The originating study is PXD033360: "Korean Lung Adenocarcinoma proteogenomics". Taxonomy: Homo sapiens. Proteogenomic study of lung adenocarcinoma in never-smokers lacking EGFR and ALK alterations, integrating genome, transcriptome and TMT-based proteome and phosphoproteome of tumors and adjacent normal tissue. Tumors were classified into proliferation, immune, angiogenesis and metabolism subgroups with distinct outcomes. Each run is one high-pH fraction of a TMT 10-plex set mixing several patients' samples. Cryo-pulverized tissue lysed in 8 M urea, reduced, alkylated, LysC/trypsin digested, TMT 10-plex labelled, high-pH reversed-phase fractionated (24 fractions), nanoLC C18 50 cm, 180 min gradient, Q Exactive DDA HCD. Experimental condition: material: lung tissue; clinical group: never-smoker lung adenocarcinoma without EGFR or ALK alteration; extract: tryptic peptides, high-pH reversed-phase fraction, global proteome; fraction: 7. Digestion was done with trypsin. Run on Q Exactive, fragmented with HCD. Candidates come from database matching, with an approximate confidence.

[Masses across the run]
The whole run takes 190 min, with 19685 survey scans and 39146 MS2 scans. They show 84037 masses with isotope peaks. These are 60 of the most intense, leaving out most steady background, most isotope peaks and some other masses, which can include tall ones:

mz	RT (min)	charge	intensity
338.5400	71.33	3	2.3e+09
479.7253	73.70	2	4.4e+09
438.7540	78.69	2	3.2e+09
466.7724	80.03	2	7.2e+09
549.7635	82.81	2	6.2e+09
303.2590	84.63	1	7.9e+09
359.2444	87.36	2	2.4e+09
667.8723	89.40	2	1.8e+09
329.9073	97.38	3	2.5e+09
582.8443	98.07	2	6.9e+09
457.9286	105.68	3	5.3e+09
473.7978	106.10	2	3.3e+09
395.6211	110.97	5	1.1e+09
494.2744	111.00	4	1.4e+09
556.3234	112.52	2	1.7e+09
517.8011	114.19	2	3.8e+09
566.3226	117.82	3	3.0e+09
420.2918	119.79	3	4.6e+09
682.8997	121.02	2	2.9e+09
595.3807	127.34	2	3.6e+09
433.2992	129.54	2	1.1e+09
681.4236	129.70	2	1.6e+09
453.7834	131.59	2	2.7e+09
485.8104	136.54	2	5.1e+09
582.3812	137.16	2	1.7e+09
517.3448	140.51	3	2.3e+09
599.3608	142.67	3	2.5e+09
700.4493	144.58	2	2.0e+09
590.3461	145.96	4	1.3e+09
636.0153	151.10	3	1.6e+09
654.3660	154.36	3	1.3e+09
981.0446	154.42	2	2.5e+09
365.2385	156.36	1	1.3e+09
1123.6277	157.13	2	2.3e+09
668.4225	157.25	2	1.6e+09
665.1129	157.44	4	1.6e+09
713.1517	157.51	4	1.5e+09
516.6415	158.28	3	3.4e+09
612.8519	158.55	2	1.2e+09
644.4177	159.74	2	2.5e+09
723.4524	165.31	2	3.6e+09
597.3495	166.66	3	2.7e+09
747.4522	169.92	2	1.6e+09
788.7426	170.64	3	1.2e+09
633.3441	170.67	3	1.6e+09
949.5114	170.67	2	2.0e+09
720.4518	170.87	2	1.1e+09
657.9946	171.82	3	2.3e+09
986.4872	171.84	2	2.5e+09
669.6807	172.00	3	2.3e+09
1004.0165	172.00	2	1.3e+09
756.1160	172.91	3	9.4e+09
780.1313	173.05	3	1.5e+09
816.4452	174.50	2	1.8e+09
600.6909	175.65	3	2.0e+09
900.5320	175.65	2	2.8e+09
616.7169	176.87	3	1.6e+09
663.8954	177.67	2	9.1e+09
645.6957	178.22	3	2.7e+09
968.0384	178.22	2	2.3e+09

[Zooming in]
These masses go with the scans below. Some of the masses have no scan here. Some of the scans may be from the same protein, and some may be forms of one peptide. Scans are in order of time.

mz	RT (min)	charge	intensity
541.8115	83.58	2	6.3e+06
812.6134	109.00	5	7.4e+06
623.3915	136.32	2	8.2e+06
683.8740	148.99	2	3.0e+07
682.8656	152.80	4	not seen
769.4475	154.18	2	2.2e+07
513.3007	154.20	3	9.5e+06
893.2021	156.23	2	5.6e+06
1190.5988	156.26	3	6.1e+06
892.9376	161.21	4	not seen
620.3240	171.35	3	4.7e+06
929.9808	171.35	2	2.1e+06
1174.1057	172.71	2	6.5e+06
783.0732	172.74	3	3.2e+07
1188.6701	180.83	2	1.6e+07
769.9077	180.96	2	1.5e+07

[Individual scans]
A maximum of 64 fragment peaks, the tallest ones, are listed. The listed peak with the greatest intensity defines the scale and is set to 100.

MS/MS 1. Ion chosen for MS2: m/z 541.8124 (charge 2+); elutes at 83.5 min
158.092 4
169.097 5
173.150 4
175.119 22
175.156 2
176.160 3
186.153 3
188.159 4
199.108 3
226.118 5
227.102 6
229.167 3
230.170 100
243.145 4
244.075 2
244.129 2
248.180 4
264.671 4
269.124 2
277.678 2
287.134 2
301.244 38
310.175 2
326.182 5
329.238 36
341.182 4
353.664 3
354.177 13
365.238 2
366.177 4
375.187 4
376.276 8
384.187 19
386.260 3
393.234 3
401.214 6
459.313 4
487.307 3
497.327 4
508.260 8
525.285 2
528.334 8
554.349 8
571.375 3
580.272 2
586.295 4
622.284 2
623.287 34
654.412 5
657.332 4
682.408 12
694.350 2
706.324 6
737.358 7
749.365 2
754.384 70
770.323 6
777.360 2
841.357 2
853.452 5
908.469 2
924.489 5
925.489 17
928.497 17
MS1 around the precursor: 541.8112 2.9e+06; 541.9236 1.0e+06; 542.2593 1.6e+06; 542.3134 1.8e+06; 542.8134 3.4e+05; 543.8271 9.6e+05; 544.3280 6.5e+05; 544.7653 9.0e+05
Interpretation: (tmt)-VPAGQPER (near certain, 99%)
Protein: Ubiquitin-like modifier-activating enzyme 7 (UBA7, P41226)
Explained peaks: y1-NH3 = 158.09; internal PA = 169.10; y1 = 175.12; internal PE-CO = 199.11; internal QP = 226.12; internal PE = 227.10; intact tag = 230.17; y2-NH3 = 287.13; a1 = 301.24; b1 = 329.24; internal PAGQ = 354.18; y3-NH3 = 384.19; y3 = 401.21; b3 = 497.33; b4 = 554.35; internal PAGQPE = 580.27; y5 = 586.30; a5 = 654.41; y6 = 657.33; b5 = 682.41; y7-NH3 = 737.36; y7 = 754.38

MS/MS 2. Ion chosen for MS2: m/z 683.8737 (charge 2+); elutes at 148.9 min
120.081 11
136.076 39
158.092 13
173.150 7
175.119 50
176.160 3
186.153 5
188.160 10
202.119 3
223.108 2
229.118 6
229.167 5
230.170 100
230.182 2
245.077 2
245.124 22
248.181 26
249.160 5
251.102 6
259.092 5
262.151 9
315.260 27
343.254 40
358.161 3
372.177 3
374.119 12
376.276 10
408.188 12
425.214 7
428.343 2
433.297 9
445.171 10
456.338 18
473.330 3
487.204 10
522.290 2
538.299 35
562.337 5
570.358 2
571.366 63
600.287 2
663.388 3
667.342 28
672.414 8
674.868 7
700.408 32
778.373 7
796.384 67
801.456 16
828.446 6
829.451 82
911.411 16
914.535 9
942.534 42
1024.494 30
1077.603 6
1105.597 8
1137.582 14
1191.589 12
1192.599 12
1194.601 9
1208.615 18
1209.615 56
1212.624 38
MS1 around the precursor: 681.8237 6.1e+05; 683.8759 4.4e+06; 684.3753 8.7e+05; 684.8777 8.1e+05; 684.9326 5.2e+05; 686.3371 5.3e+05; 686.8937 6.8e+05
Interpretation: (tmt)-LLDEELYSR (near certain, 99%)
Protein: Ubiquitin-like modifier-activating enzyme 7 (UBA7, P41226)
Explained peaks: imm Y = 136.08; y1-NH3 = 158.09; y1 = 175.12; internal YS-CO = 223.11; internal LD = 229.12; intact tag = 230.17; internal DE = 245.08; y2-NH3 = 245.12; internal YS = 251.10; internal EE = 259.09; y2 = 262.15; a1 = 315.26; b1 = 343.25; internal LDE = 358.16; internal EEL = 372.18; internal DEE = 374.12; y3-NH3 = 408.19; y3 = 425.21; a2 = 428.34; b2 = 456.34; internal LDEE = 487.20; y4 = 538.30; b3 = 571.37; y5 = 667.34; a4 = 672.41; precursor-H2O²⁺ = 674.87; b4 = 700.41; y6-H2O = 778.37; y6 = 796.38; a5 = 801.46; b5 = 829.45; y7 = 911.41; a6 = 914.54; b6 = 942.53; y8 = 1024.49; a7 = 1077.60; b7 = 1105.60

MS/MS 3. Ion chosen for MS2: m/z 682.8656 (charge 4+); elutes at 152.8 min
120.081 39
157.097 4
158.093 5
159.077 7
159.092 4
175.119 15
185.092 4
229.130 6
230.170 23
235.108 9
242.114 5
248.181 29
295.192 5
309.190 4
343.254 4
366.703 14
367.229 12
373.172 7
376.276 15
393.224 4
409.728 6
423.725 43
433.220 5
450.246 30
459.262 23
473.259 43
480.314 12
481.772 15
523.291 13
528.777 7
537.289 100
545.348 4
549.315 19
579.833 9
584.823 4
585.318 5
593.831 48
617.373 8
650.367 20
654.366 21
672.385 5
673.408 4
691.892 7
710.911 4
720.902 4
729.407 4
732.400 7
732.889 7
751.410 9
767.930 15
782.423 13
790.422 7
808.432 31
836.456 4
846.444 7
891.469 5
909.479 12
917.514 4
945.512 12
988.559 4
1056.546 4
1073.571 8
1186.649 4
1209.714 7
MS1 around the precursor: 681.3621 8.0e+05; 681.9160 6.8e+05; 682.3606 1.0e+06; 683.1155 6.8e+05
Interpretation: (tmt)-HLHDNVQLITGVDFTGTTVGFAR via the M+1 peak (near certain, 99%)
Protein: Disintegrin and metalloproteinase domain-containing protein 8 (ADAM8, P78325)
Explained peaks: imm F = 120.08; internal GV = 157.10; y1-NH3 = 158.09; internal TG = 159.08; y1 = 175.12; y2-NH3 = 229.13; intact tag = 230.17; b3²⁺ = 309.19; b4²⁺ = 366.70; b1 = 367.23; internal TGVD = 373.17; y3 = 393.22; b5²⁺ = 423.73; y4-NH3 = 433.22; y4 = 450.25; b6²⁺ = 473.26; b2 = 480.31; y10²⁺ = 528.78; b7²⁺ = 537.29; y5 = 549.32; b8-H2O²⁺ = 584.82; b8-NH3²⁺ = 585.32; b8²⁺ = 593.83; b3 = 617.37; y6 = 650.37; b10-H2O²⁺ = 691.89; b11²⁺ = 729.41; b4 = 732.40; y7 = 751.41; y8-H2O = 790.42; y8 = 808.43; b13²⁺ = 836.46; b5 = 846.44; y9-H2O = 891.47; y9 = 909.48; a6 = 917.51; b6 = 945.51; y10 = 1056.55; b7 = 1073.57; b8 = 1186.65

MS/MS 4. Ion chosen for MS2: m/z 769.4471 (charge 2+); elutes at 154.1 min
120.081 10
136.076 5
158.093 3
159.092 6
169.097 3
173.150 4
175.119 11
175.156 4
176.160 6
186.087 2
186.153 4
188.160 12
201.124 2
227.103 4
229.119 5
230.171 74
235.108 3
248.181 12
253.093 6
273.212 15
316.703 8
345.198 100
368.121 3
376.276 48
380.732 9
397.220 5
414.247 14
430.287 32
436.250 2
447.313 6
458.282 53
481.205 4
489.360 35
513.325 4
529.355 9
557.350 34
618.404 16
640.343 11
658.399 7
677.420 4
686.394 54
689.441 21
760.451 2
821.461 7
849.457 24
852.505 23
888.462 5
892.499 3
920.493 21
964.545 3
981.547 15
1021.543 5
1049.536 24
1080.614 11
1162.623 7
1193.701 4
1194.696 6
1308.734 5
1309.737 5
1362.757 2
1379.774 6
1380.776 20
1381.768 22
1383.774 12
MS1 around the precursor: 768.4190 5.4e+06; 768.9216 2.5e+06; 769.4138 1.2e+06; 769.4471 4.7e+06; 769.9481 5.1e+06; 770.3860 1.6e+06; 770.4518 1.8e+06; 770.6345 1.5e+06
Interpretation: (tmt)-DIVEYAELK(tmt) (near certain, 99%)
Protein: Cytoplasmic FMR1-interacting protein 1 (CYFIP1, Q7L576)
Explained peaks: imm Y = 136.08; internal VE-CO = 201.12; internal VE = 229.12; intact tag = 230.17; internal YA = 235.11; b1 = 345.20; y1 = 376.28; a2 = 430.29; b2 = 458.28; y2 = 489.36; a3 = 529.36; b3 = 557.35; y3 = 618.40; a4 = 658.40; b4 = 686.39; y4 = 689.44; precursor-H2O²⁺ = 760.45; a5 = 821.46; b5 = 849.46; y5 = 852.51; a6 = 892.50; b6 = 920.49; y6 = 981.55; a7 = 1021.54; b7 = 1049.54; y7 = 1080.61; b8 = 1162.62; y8 = 1193.70; y8 M+1 = 1194.70

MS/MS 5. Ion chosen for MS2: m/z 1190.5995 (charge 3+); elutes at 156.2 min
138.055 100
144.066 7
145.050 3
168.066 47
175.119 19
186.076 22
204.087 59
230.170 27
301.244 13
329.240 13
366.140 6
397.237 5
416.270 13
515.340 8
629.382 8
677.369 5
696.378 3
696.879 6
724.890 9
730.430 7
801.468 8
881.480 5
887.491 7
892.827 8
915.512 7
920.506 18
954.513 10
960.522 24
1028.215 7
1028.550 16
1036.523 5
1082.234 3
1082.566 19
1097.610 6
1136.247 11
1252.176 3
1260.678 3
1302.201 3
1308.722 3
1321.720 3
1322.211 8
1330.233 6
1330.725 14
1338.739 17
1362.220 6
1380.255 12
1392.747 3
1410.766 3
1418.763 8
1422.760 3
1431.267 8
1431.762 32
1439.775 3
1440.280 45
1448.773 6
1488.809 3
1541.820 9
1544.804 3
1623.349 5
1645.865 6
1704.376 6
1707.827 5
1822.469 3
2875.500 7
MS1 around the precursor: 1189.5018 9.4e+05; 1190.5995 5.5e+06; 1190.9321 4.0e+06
Interpretation: (tmt)-VSVNTAN(HexNAc2Hex3)VTLGPQLMEVTVYRR via the M+1 peak (very likely, 90%)
Protein: Transmembrane glycoprotein NMB (GPNMB, Q14956)
Explained peaks: HexNAc fragment = 138.06; HexNAc fragment = 144.07; HexNAc-2H2O = 168.07; y1 = 175.12; HexNAc-H2O = 186.08; HexNAc = 204.09; intact tag = 230.17; a1 = 301.24; b1 = 329.24; HexHexNAc = 366.14; y6²⁺ = 397.24; b2 = 416.27; b3 = 515.34; b4 = 629.38; y5-NH3 = 677.37; y11²⁺ = 696.38; y11²⁺ M+1 = 696.88; y12²⁺ = 724.89; b5 = 730.43; b6 = 801.47; y15²⁺ = 881.48; Y0³⁺ = 892.83; b7 = 915.51; Y1³⁺ = 960.52; Y2³⁺ = 1028.22; Y2³⁺ M+1 = 1028.55; y8-NH3 = 1036.52; Y3³⁺ = 1082.23; Y3³⁺ M+1 = 1082.57; b9-H2O = 1097.61; Y4³⁺ = 1136.25; Y0²⁺ = 1338.74; Y1²⁺ = 1440.28; y12 = 1448.77; Y2²⁺ = 1541.82; y14-NH3 = 1645.87

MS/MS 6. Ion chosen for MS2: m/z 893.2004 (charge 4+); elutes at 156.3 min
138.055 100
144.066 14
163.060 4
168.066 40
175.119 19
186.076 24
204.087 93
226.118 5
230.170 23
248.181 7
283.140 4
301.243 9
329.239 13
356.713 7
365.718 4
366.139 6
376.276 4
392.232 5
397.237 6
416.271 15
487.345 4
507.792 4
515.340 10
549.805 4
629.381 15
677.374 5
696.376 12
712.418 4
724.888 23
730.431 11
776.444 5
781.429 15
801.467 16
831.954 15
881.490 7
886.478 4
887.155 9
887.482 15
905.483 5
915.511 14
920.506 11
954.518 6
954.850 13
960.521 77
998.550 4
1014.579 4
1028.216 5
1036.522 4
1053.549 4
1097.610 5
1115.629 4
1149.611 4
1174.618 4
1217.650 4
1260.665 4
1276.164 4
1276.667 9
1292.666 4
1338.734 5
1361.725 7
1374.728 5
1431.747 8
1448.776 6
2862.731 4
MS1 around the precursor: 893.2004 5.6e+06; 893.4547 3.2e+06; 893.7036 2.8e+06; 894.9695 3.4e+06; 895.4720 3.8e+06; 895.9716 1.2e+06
Interpretation: (tmt)-VSVNTAN(HexNAc2Hex3)VTLGPQLMEVTVYRR via the M+1 peak (very likely, 90%)
Protein: Transmembrane glycoprotein NMB (GPNMB, Q14956)
Explained peaks: HexNAc fragment = 138.06; HexNAc fragment = 144.07; HexNAc-2H2O = 168.07; y1 = 175.12; HexNAc-H2O = 186.08; HexNAc = 204.09; internal PQ = 226.12; intact tag = 230.17; internal GPQ = 283.14; a1 = 301.24; b1 = 329.24; HexHexNAc = 366.14; y6²⁺ = 397.24; b2 = 416.27; a3 = 487.35; b3 = 515.34; b4 = 629.38; y5-NH3 = 677.37; y11²⁺ = 696.38; b5-H2O = 712.42; y12²⁺ = 724.89; b5 = 730.43; y6-NH3 = 776.44; y13²⁺ = 781.43; b6 = 801.47; y14²⁺ = 831.95; y15²⁺ = 881.49; y7-NH3 = 905.48; b7 = 915.51; Y1³⁺ = 960.52; b8 = 1014.58; Y2³⁺ = 1028.22; y8-NH3 = 1036.52; y8 = 1053.55; b9-H2O = 1097.61; b9 = 1115.63; y9-NH3 = 1149.61; y21²⁺ = 1174.62; Y0²⁺ = 1338.73; y11-NH3 = 1374.73; y12-NH3 = 1431.75; y12 = 1448.78

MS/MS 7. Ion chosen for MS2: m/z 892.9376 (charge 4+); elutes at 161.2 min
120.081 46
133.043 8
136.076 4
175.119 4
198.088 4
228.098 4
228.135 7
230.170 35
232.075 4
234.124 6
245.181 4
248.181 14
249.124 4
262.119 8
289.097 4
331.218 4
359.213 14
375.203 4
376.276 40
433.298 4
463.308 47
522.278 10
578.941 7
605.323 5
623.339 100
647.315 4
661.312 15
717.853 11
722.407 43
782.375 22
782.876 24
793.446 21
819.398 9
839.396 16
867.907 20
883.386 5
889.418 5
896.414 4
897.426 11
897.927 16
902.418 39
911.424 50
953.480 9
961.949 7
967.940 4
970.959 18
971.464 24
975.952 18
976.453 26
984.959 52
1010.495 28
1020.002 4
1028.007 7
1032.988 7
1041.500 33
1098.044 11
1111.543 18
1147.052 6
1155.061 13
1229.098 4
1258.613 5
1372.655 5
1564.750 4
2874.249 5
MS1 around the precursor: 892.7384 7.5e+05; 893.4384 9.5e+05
Interpretation: (tmt)-EYPNRGNTC(cam)LENGSFLLNFTGC(cam)AVC(cam)SK(tmt) via the M+2 peak (near certain, 99%)
Protein: Protein Churchill (CHURC1, Q8WUH1)
Explained peaks: imm F = 120.08; imm C(cam) = 133.04; imm Y = 136.08; internal LN = 228.14; intact tag = 230.17; internal C(cam)A = 232.08; internal NF-CO = 234.12; internal FT = 249.12; internal NF = 262.12; internal GC(cam)A = 289.10; a1 = 331.22; b1 = 359.21; internal LNF = 375.20; y1 = 376.28; y2 = 463.31; b2 = 522.28; y3-H2O = 605.32; y3 = 623.34; b9²⁺ = 661.31; b10²⁺ = 717.85; y4 = 722.41; b11²⁺ = 782.38; b11²⁺ M+1 = 782.88; y5 = 793.45; b12²⁺ = 839.40; b13²⁺ = 867.91; b14-H2O²⁺ = 902.42; b14²⁺ = 911.42; y6 = 953.48; b15-H2O²⁺ = 975.95; b15-NH3²⁺ = 976.45; b15²⁺ = 984.96; y7 = 1010.50; b16-NH3²⁺ = 1032.99; b16²⁺ = 1041.50; b17²⁺ = 1098.04; y8 = 1111.54; b18²⁺ = 1155.06; y9 = 1258.61; y10 = 1372.66

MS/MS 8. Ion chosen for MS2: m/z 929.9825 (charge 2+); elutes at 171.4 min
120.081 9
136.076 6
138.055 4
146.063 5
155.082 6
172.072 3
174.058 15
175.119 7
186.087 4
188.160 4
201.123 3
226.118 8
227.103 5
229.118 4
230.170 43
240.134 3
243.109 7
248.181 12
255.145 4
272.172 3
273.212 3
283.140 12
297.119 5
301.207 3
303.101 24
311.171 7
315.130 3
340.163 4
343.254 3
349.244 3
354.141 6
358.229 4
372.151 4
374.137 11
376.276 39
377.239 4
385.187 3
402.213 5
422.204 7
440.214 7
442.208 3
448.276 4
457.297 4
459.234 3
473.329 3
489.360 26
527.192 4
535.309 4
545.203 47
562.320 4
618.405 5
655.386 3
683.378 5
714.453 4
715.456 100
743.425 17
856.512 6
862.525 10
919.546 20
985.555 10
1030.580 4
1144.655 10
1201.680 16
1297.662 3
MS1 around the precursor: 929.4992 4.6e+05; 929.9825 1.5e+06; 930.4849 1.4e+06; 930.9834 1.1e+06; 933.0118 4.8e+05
Interpretation: (ac)-MEANGLGPQGFPELK(tmt) (near certain, 99%)
Protein: Uroporphyrinogen decarboxylase (UROD, P06132)
Explained peaks: imm F = 120.08; a1 = 146.06; internal GP = 155.08; internal NG = 172.07; b1 = 174.06; internal AN = 186.09; internal PQ = 226.12; internal PE = 227.10; intact tag = 230.17; internal ANG = 243.11; internal GPQ = 283.14; internal EAN-H2O = 297.12; b2 = 303.10; internal EAN = 315.13; internal GPQG = 340.16; internal EANG = 372.15; b3 = 374.14; y1 = 376.28; y2 = 489.36; b5-H2O = 527.19; b5 = 545.20; y3 = 618.41; y4 = 715.46; y5 = 862.53; y6 = 919.55; y7-NH3 = 1030.58; y8 = 1144.66; y9 = 1201.68

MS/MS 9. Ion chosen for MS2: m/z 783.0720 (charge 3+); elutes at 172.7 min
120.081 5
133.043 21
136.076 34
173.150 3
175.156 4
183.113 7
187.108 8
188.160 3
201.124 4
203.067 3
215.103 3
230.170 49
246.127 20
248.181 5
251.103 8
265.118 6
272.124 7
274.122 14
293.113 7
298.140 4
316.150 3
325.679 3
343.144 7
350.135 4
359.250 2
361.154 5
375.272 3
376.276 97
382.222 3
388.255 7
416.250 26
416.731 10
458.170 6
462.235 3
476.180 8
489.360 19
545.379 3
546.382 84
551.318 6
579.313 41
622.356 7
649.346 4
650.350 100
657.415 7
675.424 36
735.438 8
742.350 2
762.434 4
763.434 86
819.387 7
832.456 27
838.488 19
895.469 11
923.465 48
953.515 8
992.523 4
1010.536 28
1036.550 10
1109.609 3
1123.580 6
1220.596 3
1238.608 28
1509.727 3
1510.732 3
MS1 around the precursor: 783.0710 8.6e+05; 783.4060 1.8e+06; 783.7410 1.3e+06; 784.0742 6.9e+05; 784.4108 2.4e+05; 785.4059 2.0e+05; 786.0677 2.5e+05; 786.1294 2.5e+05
Interpretation: (tmt)-WYAIC(cam)LSDVGDYEGIK(tmt) (near certain, 99%)
Protein: Regulator of microtubule dynamics protein 1 (RMDN1, Q96DB5)
Explained peaks: imm C(cam) = 133.04; imm Y = 136.08; internal LS-H2O = 183.11; internal DV-CO = 187.11; internal LS = 201.12; internal SD = 203.07; internal DV = 215.10; intact tag = 230.17; internal IC(cam)-CO = 246.13; internal YE-CO = 265.12; internal DVG = 272.12; internal IC(cam) = 274.12; internal YE = 293.11; internal LSD-H2O = 298.14; internal LSD = 316.15; internal C(cam)LS-H2O = 343.14; internal YEG = 350.14; y1-NH3 = 359.25; internal C(cam)LS = 361.15; y1 = 376.28; a1 = 388.26; b1 = 416.25; internal C(cam)LSD = 476.18; y2 = 489.36; y3 = 546.38; a2 = 551.32; b2 = 579.31; a3 = 622.36; b3 = 650.35; y4-H2O = 657.42; y4 = 675.42; a4 = 735.44; b4 = 763.43; y5 = 838.49; a5 = 895.47; b5 = 923.47; y6 = 953.52; y7-H2O = 992.52; y7 = 1010.54; b6 = 1036.55; y8 = 1109.61; b7 = 1123.58; b8-H2O = 1220.60; b8 = 1238.61; b11 = 1509.73; b11 M+1 = 1510.73

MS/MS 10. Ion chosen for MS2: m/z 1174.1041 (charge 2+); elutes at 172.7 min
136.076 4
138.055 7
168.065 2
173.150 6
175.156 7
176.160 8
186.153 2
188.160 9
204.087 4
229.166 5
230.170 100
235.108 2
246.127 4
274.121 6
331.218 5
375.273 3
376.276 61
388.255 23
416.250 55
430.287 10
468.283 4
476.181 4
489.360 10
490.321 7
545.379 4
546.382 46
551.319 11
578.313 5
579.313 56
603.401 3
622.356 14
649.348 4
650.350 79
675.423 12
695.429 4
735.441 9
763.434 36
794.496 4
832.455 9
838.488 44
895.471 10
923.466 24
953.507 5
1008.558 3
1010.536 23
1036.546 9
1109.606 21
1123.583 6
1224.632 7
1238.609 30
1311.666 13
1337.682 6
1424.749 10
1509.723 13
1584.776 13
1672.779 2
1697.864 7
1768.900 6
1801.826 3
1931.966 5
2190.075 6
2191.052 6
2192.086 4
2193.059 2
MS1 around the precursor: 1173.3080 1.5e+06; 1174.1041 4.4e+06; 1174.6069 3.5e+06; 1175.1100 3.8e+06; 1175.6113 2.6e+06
Same neutral mass as scan 9, in a different charge state and at about the same time. Recurring here: that scan's y1, y2, y3, y4, y5, y6, y7 and y8.
Interpretation: (tmt)-WYAIC(cam)LSDVGDYEGIK(tmt) (near certain, 99%)
Protein: Regulator of microtubule dynamics protein 1 (RMDN1, Q96DB5)
Explained peaks: imm Y = 136.08; intact tag = 230.17; internal YA = 235.11; internal IC(cam)-CO = 246.13; internal IC(cam) = 274.12; y1 = 376.28; a1 = 388.26; b1 = 416.25; internal C(cam)LSD = 476.18; y2 = 489.36; y3 = 546.38; a2 = 551.32; b2 = 579.31; a3 = 622.36; b3 = 650.35; y4 = 675.42; a4 = 735.44; b4 = 763.43; y5 = 838.49; a5 = 895.47; b5 = 923.47; y6 = 953.51; a6 = 1008.56; y7 = 1010.54; b6 = 1036.55; y8 = 1109.61; b7 = 1123.58; y9 = 1224.63; b8 = 1238.61; y10 = 1311.67; b9 = 1337.68; y11 = 1424.75; b11 = 1509.72; y12 = 1584.78; b12 = 1672.78; y13 = 1697.86; y14 = 1768.90; b13 = 1801.83; y15 = 1931.97

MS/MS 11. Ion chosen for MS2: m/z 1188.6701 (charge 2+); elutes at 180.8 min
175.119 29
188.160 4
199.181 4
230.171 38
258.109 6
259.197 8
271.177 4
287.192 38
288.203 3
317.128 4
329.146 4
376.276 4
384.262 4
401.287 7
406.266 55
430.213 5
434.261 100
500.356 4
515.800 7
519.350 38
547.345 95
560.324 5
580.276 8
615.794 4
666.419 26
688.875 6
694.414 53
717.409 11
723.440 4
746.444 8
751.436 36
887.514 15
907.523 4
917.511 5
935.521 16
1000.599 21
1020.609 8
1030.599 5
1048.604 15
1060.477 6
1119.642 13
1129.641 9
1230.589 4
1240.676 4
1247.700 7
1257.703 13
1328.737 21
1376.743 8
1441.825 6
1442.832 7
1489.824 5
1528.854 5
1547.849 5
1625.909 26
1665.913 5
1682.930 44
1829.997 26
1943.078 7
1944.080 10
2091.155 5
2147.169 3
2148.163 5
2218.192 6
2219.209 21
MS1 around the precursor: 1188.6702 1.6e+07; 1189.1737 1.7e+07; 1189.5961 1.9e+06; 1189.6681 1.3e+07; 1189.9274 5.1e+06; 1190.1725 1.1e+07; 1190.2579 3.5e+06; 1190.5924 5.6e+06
Interpretation: (tmt)-GFLFGPSLAQELGLGC(cam)VLIR (near certain, 99%)
Protein: Adenine phosphoribosyltransferase (APRT, P07741)
Explained peaks: y1 = 175.12; intact tag = 230.17; internal QE = 258.11; a1 = 259.20; y2-NH3 = 271.18; b1 = 287.19; y2 = 288.20; internal GC(cam)V = 317.13; internal AQE = 329.15; y3-NH3 = 384.26; y3 = 401.29; a2 = 406.27; internal LGC(cam)V = 430.21; b2 = 434.26; y4 = 500.36; a3 = 519.35; b3 = 547.35; a4 = 666.42; b4 = 694.41; y6 = 717.41; a5 = 723.44; b5 = 751.44; y8 = 887.51; a7 = 907.52; b7-H2O = 917.51; b7 = 935.52; y9 = 1000.60; a8 = 1020.61; b8-H2O = 1030.60; b8 = 1048.60; b9 = 1119.64; y10 = 1129.64; y11-NH3 = 1240.68; b10 = 1247.70; y11 = 1257.70; y12 = 1328.74; b11 = 1376.74; y13 = 1441.83; y13 M+1 = 1442.83; b12 = 1489.82; y14 = 1528.85; y15 = 1625.91; y16-NH3 = 1665.91; y16 = 1682.93; y17 = 1830.00; y18 = 1943.08; y18 M+1 = 1944.08

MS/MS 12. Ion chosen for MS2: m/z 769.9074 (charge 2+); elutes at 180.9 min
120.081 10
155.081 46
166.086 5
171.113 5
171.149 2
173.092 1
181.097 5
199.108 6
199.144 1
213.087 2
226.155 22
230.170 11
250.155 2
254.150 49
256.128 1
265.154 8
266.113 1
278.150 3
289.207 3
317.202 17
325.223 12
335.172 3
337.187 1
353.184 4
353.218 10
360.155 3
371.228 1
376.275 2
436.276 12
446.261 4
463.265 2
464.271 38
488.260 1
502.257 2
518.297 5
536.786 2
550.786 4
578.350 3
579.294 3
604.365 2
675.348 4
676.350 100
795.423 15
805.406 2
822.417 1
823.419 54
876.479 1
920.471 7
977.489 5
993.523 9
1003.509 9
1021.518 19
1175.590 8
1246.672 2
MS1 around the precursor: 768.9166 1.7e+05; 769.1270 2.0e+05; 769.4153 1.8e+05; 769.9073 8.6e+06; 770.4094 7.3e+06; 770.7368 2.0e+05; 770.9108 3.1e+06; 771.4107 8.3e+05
Interpretation: (tmt)-SFPDFPTPGVVF (near certain, 99%)
Protein: Adenine phosphoribosyltransferase (APRT, P07741)
Explained peaks: imm F = 120.08; internal PG = 155.08; y1 = 166.09; internal PT-CO = 171.11; internal VV-CO = 171.15; internal PT-H2O = 181.10; internal PT = 199.11; internal VV = 199.14; internal PD = 213.09; intact tag = 230.17; internal PGV = 254.15; internal TPG = 256.13; y2 = 265.15; a1 = 289.21; b1 = 317.20; internal PTPG = 353.18; internal PGVV = 353.22; internal FPD = 360.16; a2 = 436.28; b2-H2O = 446.26; b2 = 464.27; y5 = 518.30; b4 = 676.35; a5 = 795.42; b5-H2O = 805.41; b5 = 823.42; b6 = 920.47; a7 = 993.52; b7-H2O = 1003.51; b7 = 1021.52; b9 = 1175.59

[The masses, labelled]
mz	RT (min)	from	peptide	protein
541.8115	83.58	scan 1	(tmt)-VPAGQPER	UBA7
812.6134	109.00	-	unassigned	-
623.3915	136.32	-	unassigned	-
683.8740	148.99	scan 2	(tmt)-LLDEELYSR	UBA7
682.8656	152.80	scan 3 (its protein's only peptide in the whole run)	(tmt)-HLHDNVQLITGVDFTGTTVGFAR via the M+1 peak	ADAM8 (rests on one peptide)
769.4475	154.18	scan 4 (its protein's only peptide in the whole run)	(tmt)-DIVEYAELK(tmt)	CYFIP1 (rests on one peptide)
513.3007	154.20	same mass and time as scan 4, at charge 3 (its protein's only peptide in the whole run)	(tmt)-DIVEYAELK(tmt)	CYFIP1 (rests on one peptide)
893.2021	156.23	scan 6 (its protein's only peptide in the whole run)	(tmt)-VSVNTAN(HexNAc2Hex3)VTLGPQLMEVTVYRR via the M+1 peak	GPNMB (rests on one peptide)
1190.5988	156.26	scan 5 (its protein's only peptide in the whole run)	(tmt)-VSVNTAN(HexNAc2Hex3)VTLGPQLMEVTVYRR via the M+1 peak	GPNMB (rests on one peptide)
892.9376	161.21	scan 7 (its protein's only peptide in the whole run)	(tmt)-EYPNRGNTC(cam)LENGSFLLNFTGC(cam)AVC(cam)SK(tmt) via the M+2 peak	CHURC1 (rests on one peptide)
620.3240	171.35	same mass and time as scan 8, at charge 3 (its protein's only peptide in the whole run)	(ac)-MEANGLGPQGFPELK(tmt)	UROD (rests on one peptide)
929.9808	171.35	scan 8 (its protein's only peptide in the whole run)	(ac)-MEANGLGPQGFPELK(tmt)	UROD (rests on one peptide)
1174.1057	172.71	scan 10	(tmt)-WYAIC(cam)LSDVGDYEGIK(tmt)	RMDN1
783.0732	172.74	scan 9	(tmt)-WYAIC(cam)LSDVGDYEGIK(tmt)	RMDN1
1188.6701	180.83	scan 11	(tmt)-GFLFGPSLAQELGLGC(cam)VLIR	APRT
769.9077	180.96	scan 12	(tmt)-SFPDFPTPGVVF	APRT

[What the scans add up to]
- Scans 1 and 2: 2 peptides of Ubiquitin-like modifier-activating enzyme 7 (UBA7, P41226). These scans cover residues 9-17 and 919-926 of its 1012 residues.
- Scans 11 and 12: 2 peptides of Adenine phosphoribosyltransferase (APRT, P07741). These scans cover residues 15-26 and 68-87 of its 180 residues.